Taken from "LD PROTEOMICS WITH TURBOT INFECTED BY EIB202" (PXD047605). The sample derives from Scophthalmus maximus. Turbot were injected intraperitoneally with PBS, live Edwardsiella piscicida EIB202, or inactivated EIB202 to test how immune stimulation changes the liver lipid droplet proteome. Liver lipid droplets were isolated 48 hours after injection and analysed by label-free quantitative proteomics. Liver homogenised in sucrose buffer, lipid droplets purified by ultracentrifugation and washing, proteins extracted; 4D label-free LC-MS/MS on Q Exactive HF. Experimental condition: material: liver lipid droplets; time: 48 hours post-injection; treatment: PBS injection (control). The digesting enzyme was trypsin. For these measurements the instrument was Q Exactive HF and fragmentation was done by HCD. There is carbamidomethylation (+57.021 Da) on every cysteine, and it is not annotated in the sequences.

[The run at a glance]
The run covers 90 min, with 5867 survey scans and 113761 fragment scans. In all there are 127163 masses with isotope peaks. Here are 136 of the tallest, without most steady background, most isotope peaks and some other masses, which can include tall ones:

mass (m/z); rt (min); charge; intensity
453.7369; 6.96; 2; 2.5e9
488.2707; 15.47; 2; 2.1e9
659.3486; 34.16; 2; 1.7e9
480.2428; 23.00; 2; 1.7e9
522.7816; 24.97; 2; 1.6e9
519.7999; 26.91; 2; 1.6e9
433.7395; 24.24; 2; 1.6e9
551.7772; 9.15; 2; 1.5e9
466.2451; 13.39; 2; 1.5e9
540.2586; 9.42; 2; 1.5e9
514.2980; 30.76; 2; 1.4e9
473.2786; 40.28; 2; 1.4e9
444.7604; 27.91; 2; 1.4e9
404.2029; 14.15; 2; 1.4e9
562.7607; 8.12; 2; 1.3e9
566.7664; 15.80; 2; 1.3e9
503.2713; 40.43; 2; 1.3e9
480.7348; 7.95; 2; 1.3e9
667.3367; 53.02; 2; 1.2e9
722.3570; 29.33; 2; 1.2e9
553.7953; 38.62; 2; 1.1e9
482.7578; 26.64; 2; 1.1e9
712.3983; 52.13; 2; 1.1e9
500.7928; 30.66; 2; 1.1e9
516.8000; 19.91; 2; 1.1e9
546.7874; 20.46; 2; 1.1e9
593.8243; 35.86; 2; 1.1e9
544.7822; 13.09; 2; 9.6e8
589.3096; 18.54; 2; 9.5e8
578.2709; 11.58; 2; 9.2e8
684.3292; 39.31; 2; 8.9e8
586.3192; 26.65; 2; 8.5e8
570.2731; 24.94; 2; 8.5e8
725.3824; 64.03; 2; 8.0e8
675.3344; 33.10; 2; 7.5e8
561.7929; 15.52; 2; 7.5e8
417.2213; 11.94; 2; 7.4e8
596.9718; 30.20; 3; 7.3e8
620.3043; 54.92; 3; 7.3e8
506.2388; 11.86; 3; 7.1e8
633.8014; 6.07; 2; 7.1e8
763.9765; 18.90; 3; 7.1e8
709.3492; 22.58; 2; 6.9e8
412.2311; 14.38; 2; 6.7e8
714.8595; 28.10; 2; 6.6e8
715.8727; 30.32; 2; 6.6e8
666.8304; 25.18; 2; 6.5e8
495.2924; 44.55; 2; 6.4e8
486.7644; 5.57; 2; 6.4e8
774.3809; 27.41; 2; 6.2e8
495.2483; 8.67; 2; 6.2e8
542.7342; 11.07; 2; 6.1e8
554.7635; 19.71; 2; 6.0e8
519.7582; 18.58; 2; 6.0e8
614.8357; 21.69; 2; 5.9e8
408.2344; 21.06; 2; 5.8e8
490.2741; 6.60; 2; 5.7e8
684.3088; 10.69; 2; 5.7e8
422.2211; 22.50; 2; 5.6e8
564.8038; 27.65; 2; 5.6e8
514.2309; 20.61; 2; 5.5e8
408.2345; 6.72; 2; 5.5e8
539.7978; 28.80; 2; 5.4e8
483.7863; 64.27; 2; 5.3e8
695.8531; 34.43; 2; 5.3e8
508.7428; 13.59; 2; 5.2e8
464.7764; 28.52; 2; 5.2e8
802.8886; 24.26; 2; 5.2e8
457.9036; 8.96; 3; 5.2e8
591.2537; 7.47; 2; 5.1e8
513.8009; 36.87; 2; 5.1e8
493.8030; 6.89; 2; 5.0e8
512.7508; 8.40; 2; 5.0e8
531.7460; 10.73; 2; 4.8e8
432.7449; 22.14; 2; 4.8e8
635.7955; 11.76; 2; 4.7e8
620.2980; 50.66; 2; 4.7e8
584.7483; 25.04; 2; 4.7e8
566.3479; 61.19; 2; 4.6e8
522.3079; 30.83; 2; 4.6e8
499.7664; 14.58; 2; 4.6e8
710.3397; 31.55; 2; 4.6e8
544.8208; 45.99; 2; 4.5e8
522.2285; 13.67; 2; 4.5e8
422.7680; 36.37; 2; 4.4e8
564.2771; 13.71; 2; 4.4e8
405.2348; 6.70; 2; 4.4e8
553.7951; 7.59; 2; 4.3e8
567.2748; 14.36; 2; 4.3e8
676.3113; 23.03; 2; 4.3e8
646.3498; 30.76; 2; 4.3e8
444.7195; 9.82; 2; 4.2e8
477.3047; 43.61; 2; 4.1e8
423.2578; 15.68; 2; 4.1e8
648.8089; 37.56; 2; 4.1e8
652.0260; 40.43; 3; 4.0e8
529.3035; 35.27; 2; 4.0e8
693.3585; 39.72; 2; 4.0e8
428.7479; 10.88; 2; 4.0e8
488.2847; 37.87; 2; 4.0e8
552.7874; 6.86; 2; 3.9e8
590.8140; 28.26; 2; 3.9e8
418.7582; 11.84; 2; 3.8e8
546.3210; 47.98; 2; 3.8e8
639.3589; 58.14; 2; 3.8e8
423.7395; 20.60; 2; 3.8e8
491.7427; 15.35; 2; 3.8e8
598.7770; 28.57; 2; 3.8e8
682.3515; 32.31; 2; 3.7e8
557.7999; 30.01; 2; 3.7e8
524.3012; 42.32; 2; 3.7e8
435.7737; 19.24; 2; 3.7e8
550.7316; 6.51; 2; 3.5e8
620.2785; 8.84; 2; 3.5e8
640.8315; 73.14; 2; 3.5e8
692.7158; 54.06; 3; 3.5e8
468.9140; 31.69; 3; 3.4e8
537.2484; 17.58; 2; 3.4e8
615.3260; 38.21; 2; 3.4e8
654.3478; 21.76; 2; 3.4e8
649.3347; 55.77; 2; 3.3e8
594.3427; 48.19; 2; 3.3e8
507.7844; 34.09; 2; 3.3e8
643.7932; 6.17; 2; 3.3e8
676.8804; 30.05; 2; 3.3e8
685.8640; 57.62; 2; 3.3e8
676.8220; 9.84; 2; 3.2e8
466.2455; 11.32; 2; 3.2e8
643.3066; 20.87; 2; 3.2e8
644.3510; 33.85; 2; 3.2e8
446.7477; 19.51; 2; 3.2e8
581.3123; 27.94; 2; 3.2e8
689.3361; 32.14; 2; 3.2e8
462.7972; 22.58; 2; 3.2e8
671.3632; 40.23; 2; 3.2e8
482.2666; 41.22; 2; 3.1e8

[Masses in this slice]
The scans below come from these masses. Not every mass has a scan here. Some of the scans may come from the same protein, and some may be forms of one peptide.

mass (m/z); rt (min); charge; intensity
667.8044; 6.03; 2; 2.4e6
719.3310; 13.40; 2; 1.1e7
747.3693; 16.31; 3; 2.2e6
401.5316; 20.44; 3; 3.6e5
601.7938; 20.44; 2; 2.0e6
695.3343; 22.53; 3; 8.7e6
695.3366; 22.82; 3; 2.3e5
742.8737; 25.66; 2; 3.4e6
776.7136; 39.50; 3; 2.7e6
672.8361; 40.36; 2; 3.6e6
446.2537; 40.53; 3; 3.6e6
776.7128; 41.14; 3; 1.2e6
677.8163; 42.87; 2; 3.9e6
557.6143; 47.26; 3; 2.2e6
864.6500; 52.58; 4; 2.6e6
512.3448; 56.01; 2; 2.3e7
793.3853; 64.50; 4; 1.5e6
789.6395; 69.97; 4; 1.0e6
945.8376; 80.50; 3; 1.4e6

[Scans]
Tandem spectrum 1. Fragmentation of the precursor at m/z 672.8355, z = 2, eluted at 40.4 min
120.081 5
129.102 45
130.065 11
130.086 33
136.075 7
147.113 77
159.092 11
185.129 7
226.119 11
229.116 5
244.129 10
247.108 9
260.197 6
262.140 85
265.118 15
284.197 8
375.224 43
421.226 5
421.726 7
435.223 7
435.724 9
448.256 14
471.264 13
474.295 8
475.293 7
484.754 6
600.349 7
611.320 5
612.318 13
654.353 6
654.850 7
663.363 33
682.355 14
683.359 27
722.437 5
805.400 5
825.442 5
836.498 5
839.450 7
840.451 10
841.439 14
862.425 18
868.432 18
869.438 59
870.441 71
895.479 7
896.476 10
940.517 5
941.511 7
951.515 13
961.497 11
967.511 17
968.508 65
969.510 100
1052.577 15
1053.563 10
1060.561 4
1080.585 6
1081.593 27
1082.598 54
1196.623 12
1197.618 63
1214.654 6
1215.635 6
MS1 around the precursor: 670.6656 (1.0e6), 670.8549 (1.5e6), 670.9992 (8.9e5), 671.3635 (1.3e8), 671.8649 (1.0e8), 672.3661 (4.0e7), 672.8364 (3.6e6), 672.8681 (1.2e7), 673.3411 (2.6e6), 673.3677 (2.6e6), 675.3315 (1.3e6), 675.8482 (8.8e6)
Possible identities:
1. EYTDNTFTIIK (high)
From: a variant or close relative of ferroxidase (F2P81_008863, A0A6A4T041)
Labelled peaks: 147.113 y1; 260.197 y2; 722.437 y6; 836.498 y7; 951.515 y8; 1052.577 y9; 1215.635 y10; 129.102 y1-H2O; 130.086 y1-NH3; 1197.618 y10-H2O; 265.118 a2; 475.293 int. FTII; 120.081 F immonium; 136.075 Y immonium

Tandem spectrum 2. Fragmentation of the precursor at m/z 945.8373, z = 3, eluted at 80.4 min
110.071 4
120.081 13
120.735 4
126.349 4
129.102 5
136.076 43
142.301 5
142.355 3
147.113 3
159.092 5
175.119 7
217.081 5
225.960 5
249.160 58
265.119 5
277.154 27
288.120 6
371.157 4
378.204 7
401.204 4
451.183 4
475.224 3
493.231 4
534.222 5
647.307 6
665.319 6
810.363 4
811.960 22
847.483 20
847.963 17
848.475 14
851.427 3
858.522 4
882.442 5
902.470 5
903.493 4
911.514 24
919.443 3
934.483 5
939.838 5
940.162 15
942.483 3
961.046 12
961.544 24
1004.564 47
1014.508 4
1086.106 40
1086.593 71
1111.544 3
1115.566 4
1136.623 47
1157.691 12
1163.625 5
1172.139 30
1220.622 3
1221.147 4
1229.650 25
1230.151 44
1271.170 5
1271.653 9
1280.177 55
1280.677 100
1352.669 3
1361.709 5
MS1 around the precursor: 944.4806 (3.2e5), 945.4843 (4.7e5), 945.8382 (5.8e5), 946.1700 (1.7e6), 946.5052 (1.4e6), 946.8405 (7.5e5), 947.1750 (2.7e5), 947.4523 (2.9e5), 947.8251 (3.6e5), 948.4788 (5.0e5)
Possible identities:
1. LYTDATYSVQAPRPDWLGFLGPVLR (high)
From: ferroxidase (F2P81_008863, A0A6A4T041)
Labelled peaks: 175.119 y1; 858.522 y8; 1157.691 y10; 811.960 y14^2; 847.483 y15^2; 911.514 y16^2; 961.046 y17^2; 1004.564 y18^2; 1086.106 y19^2; 1136.623 y20^2; 1172.139 y21^2; 1229.650 y22^2; 1280.177 y23^2; 1361.709 y24^2; 277.154 b2; 378.204 b3; 493.231 b4; 665.319 b6; 1163.625 y21-NH3^2; 1221.147 y22-NH3^2; 1271.170 y23-H2O^2; 1271.653 y23-NH3^2; 475.224 b4-H2O; 647.307 b6-H2O; 810.363 b7-H2O; 249.160 a2; 939.838 parent-H2O^3; 940.162 parent-NH3^3; 217.081 int. TD; 265.119 int. YT; 288.120 int. TDA; 451.183 int. YTDA; 120.081 F immonium; 136.076 Y immonium; 159.092 W immonium; 961.544 y17^2 isotope; 1230.151 y22^2 isotope; 1280.677 y23^2 isotope

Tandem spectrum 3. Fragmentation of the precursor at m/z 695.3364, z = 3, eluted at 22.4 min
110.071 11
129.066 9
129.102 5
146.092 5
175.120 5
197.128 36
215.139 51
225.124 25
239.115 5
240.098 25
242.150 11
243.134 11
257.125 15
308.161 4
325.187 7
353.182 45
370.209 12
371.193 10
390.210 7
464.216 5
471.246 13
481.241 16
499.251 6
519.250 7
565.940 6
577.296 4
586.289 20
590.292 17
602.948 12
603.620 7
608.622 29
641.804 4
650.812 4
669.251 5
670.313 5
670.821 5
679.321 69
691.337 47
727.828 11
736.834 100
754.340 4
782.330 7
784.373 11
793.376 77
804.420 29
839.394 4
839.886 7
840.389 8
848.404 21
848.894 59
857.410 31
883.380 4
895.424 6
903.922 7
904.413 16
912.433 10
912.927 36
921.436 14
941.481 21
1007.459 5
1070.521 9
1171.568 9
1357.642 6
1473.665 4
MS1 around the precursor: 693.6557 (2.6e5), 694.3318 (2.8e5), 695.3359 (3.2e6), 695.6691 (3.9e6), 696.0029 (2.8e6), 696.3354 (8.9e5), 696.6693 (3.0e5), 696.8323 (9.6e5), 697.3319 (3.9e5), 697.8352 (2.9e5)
Possible identities:
1. ELQQLDGETEHLTAEQSR (high)
From: Uncharacterized protein (F2P81_023971, A0A2U9CKW0)
Labelled peaks: 175.120 y1; 390.210 y3; 519.250 y4; 590.292 y5; 691.337 y6; 804.420 y7; 941.481 y8; 471.246 y8^2; 1070.521 y9; 1171.568 y10; 586.289 y10^2; 650.812 y11^2; 1357.642 y12; 679.321 y12^2; 736.834 y13^2; 793.376 y14^2; 857.410 y15^2; 921.436 y16^2; 243.134 b2; 371.193 b3; 499.251 b4; 641.804 y11-H2O^2; 670.313 y12-H2O^2; 727.828 y13-H2O^2; 848.404 y15-H2O^2; 848.894 y15-NH3^2; 912.433 y16-H2O^2; 912.927 y16-NH3^2; 225.124 b2-H2O; 353.182 b3-H2O; 481.241 b4-H2O; 895.424 b8-H2O; 215.139 a2; 242.150 int. LQ; 257.125 int. QQ; 370.209 int. LQQ; 110.071 H immonium

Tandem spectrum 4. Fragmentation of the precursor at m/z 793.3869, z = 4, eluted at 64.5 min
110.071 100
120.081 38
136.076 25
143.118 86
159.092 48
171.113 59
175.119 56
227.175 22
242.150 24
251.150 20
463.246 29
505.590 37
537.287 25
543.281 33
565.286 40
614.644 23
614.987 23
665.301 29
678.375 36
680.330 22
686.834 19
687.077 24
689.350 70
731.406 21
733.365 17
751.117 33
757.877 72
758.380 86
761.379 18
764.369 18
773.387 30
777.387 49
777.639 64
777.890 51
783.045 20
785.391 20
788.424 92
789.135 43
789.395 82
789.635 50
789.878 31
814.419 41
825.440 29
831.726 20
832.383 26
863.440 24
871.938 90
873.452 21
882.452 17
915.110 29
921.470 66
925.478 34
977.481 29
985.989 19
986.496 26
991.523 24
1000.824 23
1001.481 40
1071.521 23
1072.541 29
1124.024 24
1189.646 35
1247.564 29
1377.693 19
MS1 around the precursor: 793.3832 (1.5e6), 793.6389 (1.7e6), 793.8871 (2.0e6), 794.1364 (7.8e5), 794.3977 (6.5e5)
Possible identities:
1. AVAWHLFGM[+15.9949]GNEVDIHSAFFHGNTLLDR (high)
From: ferroxidase (F2P81_008863, A0A6A4T041)
Labelled peaks: 175.119 y1; 731.406 y6; 788.424 y7; 925.478 y8; 463.246 y8^2; 1072.541 y9; 1377.693 y12; 689.350 y12^2; 757.877 y13^2; 505.590 y13^3; 814.419 y14^2; 543.281 y14^3; 871.938 y15^2; 921.470 y16^2; 614.644 y16^3; 985.989 y17^2; 1071.521 y19^2; 831.726 y22^3; 915.110 y24^3; 1000.824 y26^3; 171.113 b2; 242.150 b3; 565.286 b5; 678.375 b6; 825.440 b7; 882.452 b8; 665.301 b12^2; 977.481 y17-NH3^2; 143.118 a2; 777.387 parent-CH4SO^4; 789.135 parent-NH3^4; 227.175 int. LL; 251.150 int. HL; 110.071 H immonium; 120.081 F immonium; 159.092 W immonium; 758.380 y13^2 isotope; 777.639 parent-CH4SO^4 isotope; 777.890 parent-CH4SO^4 2nd isotope; 986.496 y17^2 isotope

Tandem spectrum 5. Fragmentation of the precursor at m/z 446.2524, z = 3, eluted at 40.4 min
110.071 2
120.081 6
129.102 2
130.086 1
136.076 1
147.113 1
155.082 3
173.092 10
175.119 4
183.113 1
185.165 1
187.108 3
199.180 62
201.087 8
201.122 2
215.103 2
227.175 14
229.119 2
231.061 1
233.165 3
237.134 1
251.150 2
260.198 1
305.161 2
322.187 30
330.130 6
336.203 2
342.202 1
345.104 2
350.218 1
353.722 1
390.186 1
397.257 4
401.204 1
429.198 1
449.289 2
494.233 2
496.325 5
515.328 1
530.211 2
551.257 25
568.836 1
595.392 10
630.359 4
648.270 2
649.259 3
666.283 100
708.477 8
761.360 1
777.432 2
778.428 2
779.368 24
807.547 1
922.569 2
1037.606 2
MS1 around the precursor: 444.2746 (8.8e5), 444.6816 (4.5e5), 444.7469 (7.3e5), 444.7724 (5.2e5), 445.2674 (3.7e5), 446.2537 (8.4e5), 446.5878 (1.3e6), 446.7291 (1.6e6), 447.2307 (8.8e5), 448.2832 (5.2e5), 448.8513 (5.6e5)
Possible identities:
1. AEVDDVIVVHLK (high)
From: ferroxidase (F2P81_008863, A0A6A4T041)
Labelled peaks: 147.113 y1; 260.198 y2; 397.257 y3; 496.325 y4; 595.392 y5; 708.477 y6; 807.547 y7; 922.569 y8; 1037.606 y9; 568.836 y10^2; 201.087 b2; 530.211 b5; 129.102 y1-H2O; 130.086 y1-NH3; 173.092 a2; 110.071 H immonium

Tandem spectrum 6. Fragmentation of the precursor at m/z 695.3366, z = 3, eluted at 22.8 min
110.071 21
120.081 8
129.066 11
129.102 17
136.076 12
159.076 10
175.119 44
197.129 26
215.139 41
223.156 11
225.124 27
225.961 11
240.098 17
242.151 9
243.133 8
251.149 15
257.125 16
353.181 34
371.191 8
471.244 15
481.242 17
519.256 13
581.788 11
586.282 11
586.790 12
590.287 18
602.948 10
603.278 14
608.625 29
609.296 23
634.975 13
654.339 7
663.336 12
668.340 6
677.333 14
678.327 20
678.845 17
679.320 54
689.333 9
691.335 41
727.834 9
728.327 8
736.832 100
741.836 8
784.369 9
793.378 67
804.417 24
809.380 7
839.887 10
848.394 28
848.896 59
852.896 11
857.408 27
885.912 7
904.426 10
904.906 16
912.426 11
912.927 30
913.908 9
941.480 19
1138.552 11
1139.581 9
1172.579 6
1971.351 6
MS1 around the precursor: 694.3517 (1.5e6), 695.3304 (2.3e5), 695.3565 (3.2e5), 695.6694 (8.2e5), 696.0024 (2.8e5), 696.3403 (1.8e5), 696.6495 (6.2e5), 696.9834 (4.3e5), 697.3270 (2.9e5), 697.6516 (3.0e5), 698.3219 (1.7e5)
The same precursor as scan 3 and at about the same time. The peaks in common include that scan's y7, y8, y8^2, y10^2, y12^2, y13^2, y14^2 and y15^2.
Possible identities:
1. ELQQLDGETEHLTAEQSR (high)
From: Uncharacterized protein (F2P81_023971, A0A2U9CKW0)
Labelled peaks: 175.119 y1; 519.256 y4; 590.287 y5; 691.335 y6; 804.417 y7; 941.480 y8; 471.244 y8^2; 586.282 y10^2; 679.320 y12^2; 736.832 y13^2; 793.378 y14^2; 857.408 y15^2; 243.133 b2; 371.191 b3; 727.834 y13-H2O^2; 728.327 y13-NH3^2; 848.394 y15-H2O^2; 848.896 y15-NH3^2; 912.426 y16-H2O^2; 912.927 y16-NH3^2; 225.124 b2-H2O; 353.181 b3-H2O; 481.242 b4-H2O; 215.139 a2; 689.333 parent-H2O^3; 223.156 int. HL-CO; 242.151 int. LQ; 251.149 int. HL; 257.125 int. QQ; 110.071 H immonium

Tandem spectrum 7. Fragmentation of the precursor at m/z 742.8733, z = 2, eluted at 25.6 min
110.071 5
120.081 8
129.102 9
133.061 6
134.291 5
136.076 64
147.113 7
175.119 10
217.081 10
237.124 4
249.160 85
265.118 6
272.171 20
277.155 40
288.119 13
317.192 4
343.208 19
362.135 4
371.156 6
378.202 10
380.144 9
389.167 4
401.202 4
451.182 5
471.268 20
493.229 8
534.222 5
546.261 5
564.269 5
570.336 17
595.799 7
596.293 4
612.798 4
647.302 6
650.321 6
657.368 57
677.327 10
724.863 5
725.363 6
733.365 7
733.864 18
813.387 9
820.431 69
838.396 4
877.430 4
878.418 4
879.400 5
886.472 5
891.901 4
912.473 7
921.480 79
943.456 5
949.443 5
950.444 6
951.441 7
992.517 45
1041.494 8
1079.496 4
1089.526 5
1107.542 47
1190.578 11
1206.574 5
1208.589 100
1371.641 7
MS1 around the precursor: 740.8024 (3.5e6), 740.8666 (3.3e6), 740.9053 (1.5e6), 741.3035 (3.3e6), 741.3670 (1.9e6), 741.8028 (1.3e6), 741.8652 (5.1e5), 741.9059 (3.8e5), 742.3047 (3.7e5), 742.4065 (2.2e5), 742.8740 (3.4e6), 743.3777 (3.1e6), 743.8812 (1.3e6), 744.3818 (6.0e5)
Relative to scan 2, this peptide measures about 1350.76 Da lighter. Recurring here: scan 2's b2, b3, b4 and y1.
Possible identities:
1. LYTDATYSVQAPR (high)
From: ferroxidase (F2P81_008863, A0A6A4T041)
Labelled peaks: 175.119 y1; 272.171 y2; 343.208 y3; 471.268 y4; 570.336 y5; 657.368 y6; 820.431 y7; 921.480 y8; 992.517 y9; 1107.542 y10; 1208.589 y11; 277.155 b2; 378.202 b3; 493.229 b4; 564.269 b5; 1089.526 y10-H2O; 1190.578 y11-H2O; 595.799 y11-H2O^2; 677.327 y12-H2O^2; 546.261 b5-H2O; 647.302 b6-H2O; 249.160 a2; 733.864 parent-H2O^2; 217.081 int. TD; 237.124 int. YT-CO; 265.118 int. YT; 288.119 int. TDA; 362.135 int. YTD-H2O; 380.144 int. YTD; 389.167 int. TDAT; 451.182 int. YTDA; 136.076 Y immonium

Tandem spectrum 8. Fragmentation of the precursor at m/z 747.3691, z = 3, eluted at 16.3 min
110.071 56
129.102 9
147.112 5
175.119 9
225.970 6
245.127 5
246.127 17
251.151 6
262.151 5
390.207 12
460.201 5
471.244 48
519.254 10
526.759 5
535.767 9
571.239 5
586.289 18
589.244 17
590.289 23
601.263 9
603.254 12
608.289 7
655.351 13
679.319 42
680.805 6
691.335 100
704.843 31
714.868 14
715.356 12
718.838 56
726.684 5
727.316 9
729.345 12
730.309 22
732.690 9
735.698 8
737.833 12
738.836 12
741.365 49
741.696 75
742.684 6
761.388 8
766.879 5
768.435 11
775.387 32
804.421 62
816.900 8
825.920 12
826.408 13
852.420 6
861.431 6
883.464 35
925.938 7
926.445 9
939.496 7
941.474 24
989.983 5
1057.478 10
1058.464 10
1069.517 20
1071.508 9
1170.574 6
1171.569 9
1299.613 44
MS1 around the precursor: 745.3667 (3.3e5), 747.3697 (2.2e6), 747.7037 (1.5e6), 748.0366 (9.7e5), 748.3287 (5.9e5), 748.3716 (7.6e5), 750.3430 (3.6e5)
Relative to scan 6, the neutral mass is about 156.10 Da heavier. Shared peaks include scan 6's y4, y5, y6, y7, y8, y8^2, y10^2 and y12^2.
Possible identities:
1. RELQQLDGETEHLTAEQSR (high)
From: a variant or close relative of Uncharacterized protein (F2P81_023971, A0A2U9CKW0)
Labelled peaks: 175.119 y1; 262.151 y2; 390.207 y3; 519.254 y4; 590.289 y5; 691.335 y6; 804.421 y7; 941.474 y8; 471.244 y8^2; 535.767 y9^2; 1171.569 y10; 586.289 y10^2; 679.319 y12^2; 655.351 b5; 768.435 b6; 883.464 b7; 1069.517 b9; 1170.574 b10; 1299.613 b11; 718.838 b12^2; 775.387 b13^2; 861.431 b15^2; 925.938 b16^2; 989.983 b17^2; 245.127 y2-NH3; 526.759 b9-NH3^2; 766.879 b13-NH3^2; 816.900 b14-H2O^2; 852.420 b15-H2O^2; 741.365 parent-H2O^3; 741.696 parent-NH3^3; 251.151 int. HL; 110.071 H immonium; 926.445 b16^2 isotope

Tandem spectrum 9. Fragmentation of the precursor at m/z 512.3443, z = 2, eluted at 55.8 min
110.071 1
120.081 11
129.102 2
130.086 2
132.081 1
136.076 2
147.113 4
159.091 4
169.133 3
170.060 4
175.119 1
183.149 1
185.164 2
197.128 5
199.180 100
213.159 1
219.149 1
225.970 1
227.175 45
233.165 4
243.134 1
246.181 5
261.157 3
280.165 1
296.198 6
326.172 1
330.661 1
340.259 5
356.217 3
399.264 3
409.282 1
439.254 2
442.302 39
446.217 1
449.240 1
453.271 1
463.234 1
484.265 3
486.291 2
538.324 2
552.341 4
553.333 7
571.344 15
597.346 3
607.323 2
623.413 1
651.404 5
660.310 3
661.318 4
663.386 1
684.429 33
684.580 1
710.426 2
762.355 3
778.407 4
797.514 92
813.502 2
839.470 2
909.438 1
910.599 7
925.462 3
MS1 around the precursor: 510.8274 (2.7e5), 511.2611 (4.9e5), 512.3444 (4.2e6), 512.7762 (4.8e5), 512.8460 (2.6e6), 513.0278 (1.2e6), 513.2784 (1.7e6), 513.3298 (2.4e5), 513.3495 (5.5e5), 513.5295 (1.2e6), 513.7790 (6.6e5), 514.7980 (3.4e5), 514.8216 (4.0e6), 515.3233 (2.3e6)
Possible identities:
1. LILLEPVVK (high)
From: Uncharacterized protein (F2P81_023971, A0A2U9CKW0)
Labelled peaks: 147.113 y1; 246.181 y2; 442.302 y4; 571.344 y5; 684.429 y6; 797.514 y7; 399.264 y7^2; 910.599 y8; 227.175 b2; 340.259 b3; 129.102 y1-H2O; 130.086 y1-NH3; 553.333 y5-H2O; 199.180 a2; 169.133 int. PV-CO; 197.128 int. PV; 243.134 int. LE; 296.198 int. PVV; 326.172 int. EPV; 356.217 int. LLE; 439.254 int. LEPV; 453.271 int. LLEP

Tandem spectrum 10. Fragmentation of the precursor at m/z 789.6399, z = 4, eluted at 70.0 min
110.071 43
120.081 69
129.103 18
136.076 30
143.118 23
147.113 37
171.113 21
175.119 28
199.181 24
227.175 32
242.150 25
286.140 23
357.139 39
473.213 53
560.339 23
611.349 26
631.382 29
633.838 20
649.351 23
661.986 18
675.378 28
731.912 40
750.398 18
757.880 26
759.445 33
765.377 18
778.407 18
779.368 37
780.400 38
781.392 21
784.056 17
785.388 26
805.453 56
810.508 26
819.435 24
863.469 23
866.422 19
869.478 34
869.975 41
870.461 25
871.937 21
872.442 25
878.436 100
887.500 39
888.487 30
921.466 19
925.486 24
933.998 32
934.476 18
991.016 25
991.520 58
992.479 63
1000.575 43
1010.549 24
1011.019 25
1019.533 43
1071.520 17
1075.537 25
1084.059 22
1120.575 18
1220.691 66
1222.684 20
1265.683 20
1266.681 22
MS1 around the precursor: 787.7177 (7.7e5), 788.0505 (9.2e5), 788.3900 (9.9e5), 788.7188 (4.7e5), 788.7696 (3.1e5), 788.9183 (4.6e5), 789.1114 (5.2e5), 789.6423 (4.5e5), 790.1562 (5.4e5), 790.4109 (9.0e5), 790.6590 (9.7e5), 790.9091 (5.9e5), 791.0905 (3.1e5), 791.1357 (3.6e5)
Possible identities:
1. AVAWHLFGMGNEVDIHSAFFHGNTLLDR as its M+1 isotope (fairly high)
From: ferroxidase (F2P81_008863, A0A6A4T041)
Labelled peaks: 175.119 y1; 925.486 y8; 757.880 y13^2; 871.937 y15^2; 921.466 y16^2; 1071.520 y19^2; 171.113 b2; 242.150 b3; 143.118 a2; 110.071 H immonium; 120.081 F immonium; 872.442 y15^2 isotope

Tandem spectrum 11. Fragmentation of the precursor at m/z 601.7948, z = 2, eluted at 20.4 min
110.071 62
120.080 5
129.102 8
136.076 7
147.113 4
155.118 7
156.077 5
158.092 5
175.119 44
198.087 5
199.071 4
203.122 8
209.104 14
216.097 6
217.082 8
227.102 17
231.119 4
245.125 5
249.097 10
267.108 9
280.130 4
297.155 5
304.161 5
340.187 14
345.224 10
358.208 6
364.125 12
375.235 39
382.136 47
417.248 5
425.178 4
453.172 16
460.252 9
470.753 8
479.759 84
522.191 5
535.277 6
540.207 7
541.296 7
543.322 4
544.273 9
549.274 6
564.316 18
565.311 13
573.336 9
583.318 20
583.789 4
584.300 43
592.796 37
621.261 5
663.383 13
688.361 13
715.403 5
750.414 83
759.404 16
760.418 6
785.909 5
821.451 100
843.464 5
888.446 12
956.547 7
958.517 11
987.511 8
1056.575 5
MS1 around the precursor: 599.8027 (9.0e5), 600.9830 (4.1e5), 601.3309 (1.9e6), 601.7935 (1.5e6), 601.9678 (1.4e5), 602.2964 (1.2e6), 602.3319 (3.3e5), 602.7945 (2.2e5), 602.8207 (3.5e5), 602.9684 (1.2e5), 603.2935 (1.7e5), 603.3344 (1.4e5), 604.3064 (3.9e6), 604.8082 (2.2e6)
Possible identities:
1. DEHASVFLER (high)
From: ferroxidase (F2P81_008863, A0A6A4T041)
Labelled peaks: 175.119 y1; 304.161 y2; 417.248 y3; 564.316 y4; 663.383 y5; 750.414 y6; 821.451 y7; 958.517 y8; 479.759 y8^2; 382.136 b3; 453.172 b4; 540.207 b5; 158.092 y1-NH3; 470.753 y8-H2O^2; 535.277 y9-H2O^2; 364.125 b3-H2O; 522.191 b5-H2O; 621.261 b6-H2O; 217.082 a2; 425.178 a4; 209.104 int. HA; 249.097 int. EH-H2O; 267.108 int. EH; 110.071 H immonium; 120.080 F immonium

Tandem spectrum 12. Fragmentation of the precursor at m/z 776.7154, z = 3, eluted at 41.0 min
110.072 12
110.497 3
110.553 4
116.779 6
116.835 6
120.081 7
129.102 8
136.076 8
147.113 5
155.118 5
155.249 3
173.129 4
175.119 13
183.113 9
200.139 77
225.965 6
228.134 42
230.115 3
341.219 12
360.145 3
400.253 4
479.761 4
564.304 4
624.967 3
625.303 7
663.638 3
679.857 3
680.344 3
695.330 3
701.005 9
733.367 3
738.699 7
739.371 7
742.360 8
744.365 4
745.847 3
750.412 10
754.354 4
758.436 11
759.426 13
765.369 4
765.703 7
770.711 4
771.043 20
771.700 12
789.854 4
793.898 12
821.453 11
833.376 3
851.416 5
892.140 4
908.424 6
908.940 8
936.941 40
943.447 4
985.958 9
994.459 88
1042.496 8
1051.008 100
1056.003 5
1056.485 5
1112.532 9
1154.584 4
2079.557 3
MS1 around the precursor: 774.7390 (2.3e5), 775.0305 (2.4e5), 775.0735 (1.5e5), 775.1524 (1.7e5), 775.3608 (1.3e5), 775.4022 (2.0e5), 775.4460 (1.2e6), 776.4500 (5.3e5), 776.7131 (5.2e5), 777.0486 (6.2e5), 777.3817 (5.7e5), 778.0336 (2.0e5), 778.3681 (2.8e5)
Compared with scan 11, the neutral mass is about 1125.55 Da heavier. Shared peaks include scan 11's y1, y4, y6, y7 and y8^2.
Possible identities:
1. NLLN[+0.9840]GNDVERDEHASVFLER (high)
From: ferroxidase (F2P81_008863, A0A6A4T041)
Labelled peaks: 175.119 y1; 564.304 y4; 750.412 y6; 821.453 y7; 479.761 y8^2; 679.857 y11^2; 744.365 y12^2; 793.898 y13^2; 851.416 y14^2; 908.424 y15^2; 936.941 y16^2; 994.459 y17^2; 1051.008 y18^2; 701.005 y18^3; 738.699 y19^3; 228.134 b2; 341.219 b3; 754.354 b13^2; 789.854 b14^2; 833.376 b15^2; 985.958 y17-NH3^2; 1042.496 y18-NH3^2; 200.139 a2; 770.711 parent-H2O^3; 771.043 parent-NH3^3; 110.072 H immonium; 120.081 F immonium

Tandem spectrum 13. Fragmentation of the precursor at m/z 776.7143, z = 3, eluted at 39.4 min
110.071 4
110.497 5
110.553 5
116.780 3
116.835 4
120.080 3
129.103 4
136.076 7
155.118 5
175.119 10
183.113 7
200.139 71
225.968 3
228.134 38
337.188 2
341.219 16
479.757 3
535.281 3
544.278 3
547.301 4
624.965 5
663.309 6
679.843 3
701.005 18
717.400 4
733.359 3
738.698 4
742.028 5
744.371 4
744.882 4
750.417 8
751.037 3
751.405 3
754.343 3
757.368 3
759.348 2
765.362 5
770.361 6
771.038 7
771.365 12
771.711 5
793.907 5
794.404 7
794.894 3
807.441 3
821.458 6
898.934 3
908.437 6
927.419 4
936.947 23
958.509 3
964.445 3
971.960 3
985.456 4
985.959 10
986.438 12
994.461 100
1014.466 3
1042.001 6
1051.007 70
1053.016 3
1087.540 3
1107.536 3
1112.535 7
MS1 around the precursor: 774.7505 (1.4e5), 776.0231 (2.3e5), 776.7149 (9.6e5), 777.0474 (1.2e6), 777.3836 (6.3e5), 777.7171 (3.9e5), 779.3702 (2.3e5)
The same precursor as scan 12, but 2 min earlier. Shared peaks include that scan's y12^2, y13^2, y15^2, y16^2, y17^2, y18^2, y18^3 and y19^3.
Possible identities:
1. NLLN[+0.9840]GNDVERDEHASVFLER (high)
From: ferroxidase (F2P81_008863, A0A6A4T041)
Labelled peaks: 175.119 y1; 750.417 y6; 821.458 y7; 958.509 y8; 479.757 y8^2; 1087.540 y9; 544.278 y9^2; 679.843 y11^2; 744.371 y12^2; 793.907 y13^2; 908.437 y15^2; 936.947 y16^2; 994.461 y17^2; 663.309 y17^3; 1051.007 y18^2; 701.005 y18^3; 1107.536 y19^2; 738.698 y19^3; 228.134 b2; 341.219 b3; 754.343 b13^2; 535.281 y9-H2O^2; 985.456 y17-H2O^2; 985.959 y17-NH3^2; 1042.001 y18-H2O^2; 200.139 a2; 771.038 parent-NH3^3; 110.071 H immonium; 120.080 F immonium; 771.365 parent-NH3^3 isotope; 794.404 y13^2 isotope

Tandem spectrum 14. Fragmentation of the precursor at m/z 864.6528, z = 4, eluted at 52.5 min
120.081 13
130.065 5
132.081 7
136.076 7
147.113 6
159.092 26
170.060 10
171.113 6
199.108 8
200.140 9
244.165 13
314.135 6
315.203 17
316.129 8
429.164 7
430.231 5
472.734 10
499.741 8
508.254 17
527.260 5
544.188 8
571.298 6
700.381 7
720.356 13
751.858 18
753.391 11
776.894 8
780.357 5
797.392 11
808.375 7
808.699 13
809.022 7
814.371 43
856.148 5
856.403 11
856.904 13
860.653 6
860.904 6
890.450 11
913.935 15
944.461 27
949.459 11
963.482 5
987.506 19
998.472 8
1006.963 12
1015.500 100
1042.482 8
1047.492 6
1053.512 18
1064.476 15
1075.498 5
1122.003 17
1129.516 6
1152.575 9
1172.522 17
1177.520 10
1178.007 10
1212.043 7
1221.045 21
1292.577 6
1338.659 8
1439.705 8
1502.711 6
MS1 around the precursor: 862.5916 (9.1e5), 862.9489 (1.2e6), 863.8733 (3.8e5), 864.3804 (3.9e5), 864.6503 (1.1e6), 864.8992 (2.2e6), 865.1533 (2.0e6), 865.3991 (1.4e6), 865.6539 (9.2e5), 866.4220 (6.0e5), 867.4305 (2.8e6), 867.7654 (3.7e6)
Possible identities:
1. WEVRPEFAPTDDDANCLTWVYHSHVDAPK (high)
From: ferroxidase (F2P81_008863, A0A6A4T041)
Labelled peaks: 147.113 y1; 244.165 y2; 315.203 y3; 430.231 y4; 753.391 y7; 890.450 y8; 1053.512 y9; 527.260 y9^2; 1152.575 y10; 1338.659 y11; 1439.705 y12; 720.356 y12^2; 776.894 y13^2; 856.904 y14^2; 913.935 y15^2; 949.459 y16^2; 1006.963 y17^2; 1064.476 y18^2; 1122.003 y19^2; 1172.522 y20^2; 1221.045 y21^2; 814.371 y21^3; 1047.492 y27^3; 316.129 b2; 571.298 b4; 797.392 b6; 944.461 b7; 472.734 b7^2; 1015.500 b8; 508.254 b8^2; 1212.043 y21-H2O^2; 998.472 b8-NH3; 499.741 b8-NH3^2; 987.506 a8; 171.113 int. PT-CO; 199.108 int. PT; 314.135 int. PTD; 429.164 int. PTDD; 544.188 int. PTDDD; 120.081 F immonium; 136.076 Y immonium; 159.092 W immonium

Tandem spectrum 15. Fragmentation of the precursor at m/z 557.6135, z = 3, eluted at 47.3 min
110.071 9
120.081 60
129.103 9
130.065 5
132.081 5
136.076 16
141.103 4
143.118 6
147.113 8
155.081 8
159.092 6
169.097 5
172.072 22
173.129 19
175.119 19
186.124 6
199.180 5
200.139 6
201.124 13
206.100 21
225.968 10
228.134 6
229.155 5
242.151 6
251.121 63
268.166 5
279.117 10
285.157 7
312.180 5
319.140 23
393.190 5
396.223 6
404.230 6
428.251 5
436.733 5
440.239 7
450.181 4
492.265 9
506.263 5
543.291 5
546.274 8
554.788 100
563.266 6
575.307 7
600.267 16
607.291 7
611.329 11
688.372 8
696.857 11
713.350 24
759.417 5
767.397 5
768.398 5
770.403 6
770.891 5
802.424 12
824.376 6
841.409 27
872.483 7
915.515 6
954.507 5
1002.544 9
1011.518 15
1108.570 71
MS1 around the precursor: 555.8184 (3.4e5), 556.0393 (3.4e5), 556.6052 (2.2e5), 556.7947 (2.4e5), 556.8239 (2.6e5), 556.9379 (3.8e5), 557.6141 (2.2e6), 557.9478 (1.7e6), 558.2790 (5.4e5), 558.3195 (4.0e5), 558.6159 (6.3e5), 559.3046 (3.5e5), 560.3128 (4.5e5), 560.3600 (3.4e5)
Possible identities:
1. MFGNLPGIQLCQHR (high)
From: ferroxidase (F2P81_008863, A0A6A4T041)
Labelled peaks: 175.119 y1; 312.180 y2; 440.239 y3; 600.267 y4; 713.350 y5; 841.409 y6; 954.507 y7; 1011.518 y8; 506.263 y8^2; 1108.570 y9; 554.788 y9^2; 611.329 y10^2; 696.857 y12^2; 770.403 y13^2; 279.117 b2; 450.181 b4; 563.266 b5; 824.376 y6-NH3; 546.274 y9-NH3^2; 251.121 a2; 155.081 int. PG; 172.072 int. GN; 200.139 int. NL-CO; 228.134 int. NL; 242.151 int. IQ; 268.166 int. LPG; 285.157 int. GNL; 319.140 int. FGN; 396.223 int. PGIQ; 110.071 H immonium; 120.081 F immonium

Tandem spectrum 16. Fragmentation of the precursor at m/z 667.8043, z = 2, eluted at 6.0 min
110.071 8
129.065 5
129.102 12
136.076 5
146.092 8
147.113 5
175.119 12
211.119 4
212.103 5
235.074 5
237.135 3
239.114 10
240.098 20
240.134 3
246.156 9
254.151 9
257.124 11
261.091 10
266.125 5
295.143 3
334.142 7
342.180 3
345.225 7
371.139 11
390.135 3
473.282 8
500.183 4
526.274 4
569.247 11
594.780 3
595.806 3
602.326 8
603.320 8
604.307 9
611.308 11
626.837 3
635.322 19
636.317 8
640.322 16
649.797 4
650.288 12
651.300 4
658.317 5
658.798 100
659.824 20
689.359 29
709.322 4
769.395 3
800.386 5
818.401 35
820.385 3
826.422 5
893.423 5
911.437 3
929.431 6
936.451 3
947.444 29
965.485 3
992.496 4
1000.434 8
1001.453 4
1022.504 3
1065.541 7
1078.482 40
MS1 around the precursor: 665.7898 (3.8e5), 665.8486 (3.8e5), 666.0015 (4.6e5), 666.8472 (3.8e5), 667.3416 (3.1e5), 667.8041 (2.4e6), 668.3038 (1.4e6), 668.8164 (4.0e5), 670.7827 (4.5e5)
Possible identities:
1. QQMEESEQVAR (high)
From: Uncharacterized protein (F2P81_023971, A0A2U9CKW0)
Labelled peaks: 175.119 y1; 246.156 y2; 345.225 y3; 473.282 y4; 602.326 y5; 689.359 y6; 818.401 y7; 947.444 y8; 1078.482 y9; 257.124 b2; 800.386 y7-H2O; 929.431 y8-H2O; 239.114 b2-H2O; 240.098 b2-NH3; 371.139 b3-NH3; 500.183 b4-NH3; 658.798 parent-H2O^2; 261.091 int. ME; 390.135 int. MEE

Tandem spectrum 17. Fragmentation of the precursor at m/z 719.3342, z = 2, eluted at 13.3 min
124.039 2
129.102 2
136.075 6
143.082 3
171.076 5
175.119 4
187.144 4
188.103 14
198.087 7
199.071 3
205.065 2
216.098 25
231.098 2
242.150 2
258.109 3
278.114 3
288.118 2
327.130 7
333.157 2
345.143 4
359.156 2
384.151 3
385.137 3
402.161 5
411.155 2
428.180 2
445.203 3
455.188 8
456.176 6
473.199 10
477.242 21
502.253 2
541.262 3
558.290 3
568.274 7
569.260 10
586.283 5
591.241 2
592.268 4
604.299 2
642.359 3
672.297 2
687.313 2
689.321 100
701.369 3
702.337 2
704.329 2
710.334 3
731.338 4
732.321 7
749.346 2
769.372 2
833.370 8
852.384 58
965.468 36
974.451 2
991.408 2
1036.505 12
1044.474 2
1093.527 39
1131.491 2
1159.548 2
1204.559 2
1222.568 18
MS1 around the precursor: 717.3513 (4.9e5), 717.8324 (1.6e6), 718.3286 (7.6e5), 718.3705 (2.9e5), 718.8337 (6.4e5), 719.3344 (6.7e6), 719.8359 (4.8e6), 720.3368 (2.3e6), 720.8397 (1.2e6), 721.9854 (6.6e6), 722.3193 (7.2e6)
Possible identities:
1. NTEGALYPDGTSGR (high)
From: ferroxidase (F2P81_008863, A0A6A4T041)
Labelled peaks: 175.119 y1; 477.242 y5; 592.268 y6; 689.321 y7; 852.384 y8; 965.468 y9; 1036.505 y10; 1093.527 y11; 1222.568 y12; 216.098 b2; 345.143 b3; 402.161 b4; 473.199 b5; 586.283 b6; 749.346 b7; 672.297 y7-NH3; 1204.559 y12-H2O; 198.087 b2-H2O; 199.071 b2-NH3; 327.130 b3-H2O; 384.151 b4-H2O; 385.137 b4-NH3; 455.188 b5-H2O; 456.176 b5-NH3; 568.274 b6-H2O; 569.260 b6-NH3; 731.338 b7-H2O; 732.321 b7-NH3; 188.103 a2; 445.203 a5; 558.290 a6; 710.334 parent-H2O^2; 231.098 int. TE; 242.150 int. GAL; 258.109 int. EGA; 288.118 int. TEG; 359.156 int. TEGA; 136.075 Y immonium

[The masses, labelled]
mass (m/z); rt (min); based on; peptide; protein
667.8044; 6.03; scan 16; QQMEESEQVAR; Uncharacterized protein (A0A2U9CKW0)
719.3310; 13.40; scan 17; NTEGALYPDGTSGR; ferroxidase (A0A6A4T041)
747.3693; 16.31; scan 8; RELQQLDGETEHLTAEQSR; a variant or close relative of Uncharacterized protein (A0A2U9CKW0)
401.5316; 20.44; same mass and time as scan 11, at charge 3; DEHASVFLER; ferroxidase (A0A6A4T041)
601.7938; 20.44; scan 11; DEHASVFLER; ferroxidase (A0A6A4T041)
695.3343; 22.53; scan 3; ELQQLDGETEHLTAEQSR; Uncharacterized protein (A0A2U9CKW0)
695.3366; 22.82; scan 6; ELQQLDGETEHLTAEQSR; Uncharacterized protein (A0A2U9CKW0)
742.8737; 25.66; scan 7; LYTDATYSVQAPR; ferroxidase (A0A6A4T041)
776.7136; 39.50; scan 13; NLLN[+0.9840]GNDVERDEHASVFLER; ferroxidase (A0A6A4T041)
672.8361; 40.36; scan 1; EYTDNTFTIIK; a variant or close relative of ferroxidase (A0A6A4T041)
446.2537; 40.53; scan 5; AEVDDVIVVHLK; ferroxidase (A0A6A4T041)
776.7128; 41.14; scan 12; NLLN[+0.9840]GNDVERDEHASVFLER; ferroxidase (A0A6A4T041)
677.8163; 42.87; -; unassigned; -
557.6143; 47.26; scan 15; MFGNLPGIQLCQHR; ferroxidase (A0A6A4T041)
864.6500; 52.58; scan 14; WEVRPEFAPTDDDANCLTWVYHSHVDAPK; ferroxidase (A0A6A4T041)
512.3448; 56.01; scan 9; LILLEPVVK; Uncharacterized protein (A0A2U9CKW0)
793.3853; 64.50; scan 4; AVAWHLFGM[+15.9949]GNEVDIHSAFFHGNTLLDR; ferroxidase (A0A6A4T041)
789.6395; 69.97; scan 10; AVAWHLFGMGNEVDIHSAFFHGNTLLDR as its M+1 isotope; ferroxidase (A0A6A4T041)
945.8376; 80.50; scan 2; LYTDATYSVQAPRPDWLGFLGPVLR; ferroxidase (A0A6A4T041)

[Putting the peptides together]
- Scans 1, 2, 4, 5, 7, 10, 11, 12, 13, 14, 15 and 17: 10 peptides of ferroxidase (F2P81_008863, A0A6A4T041) or of its close relatives.
- Scans 3, 6, 8, 9 and 16: 4 peptides of Uncharacterized protein (F2P81_023971, A0A2U9CKW0) or of its close relatives.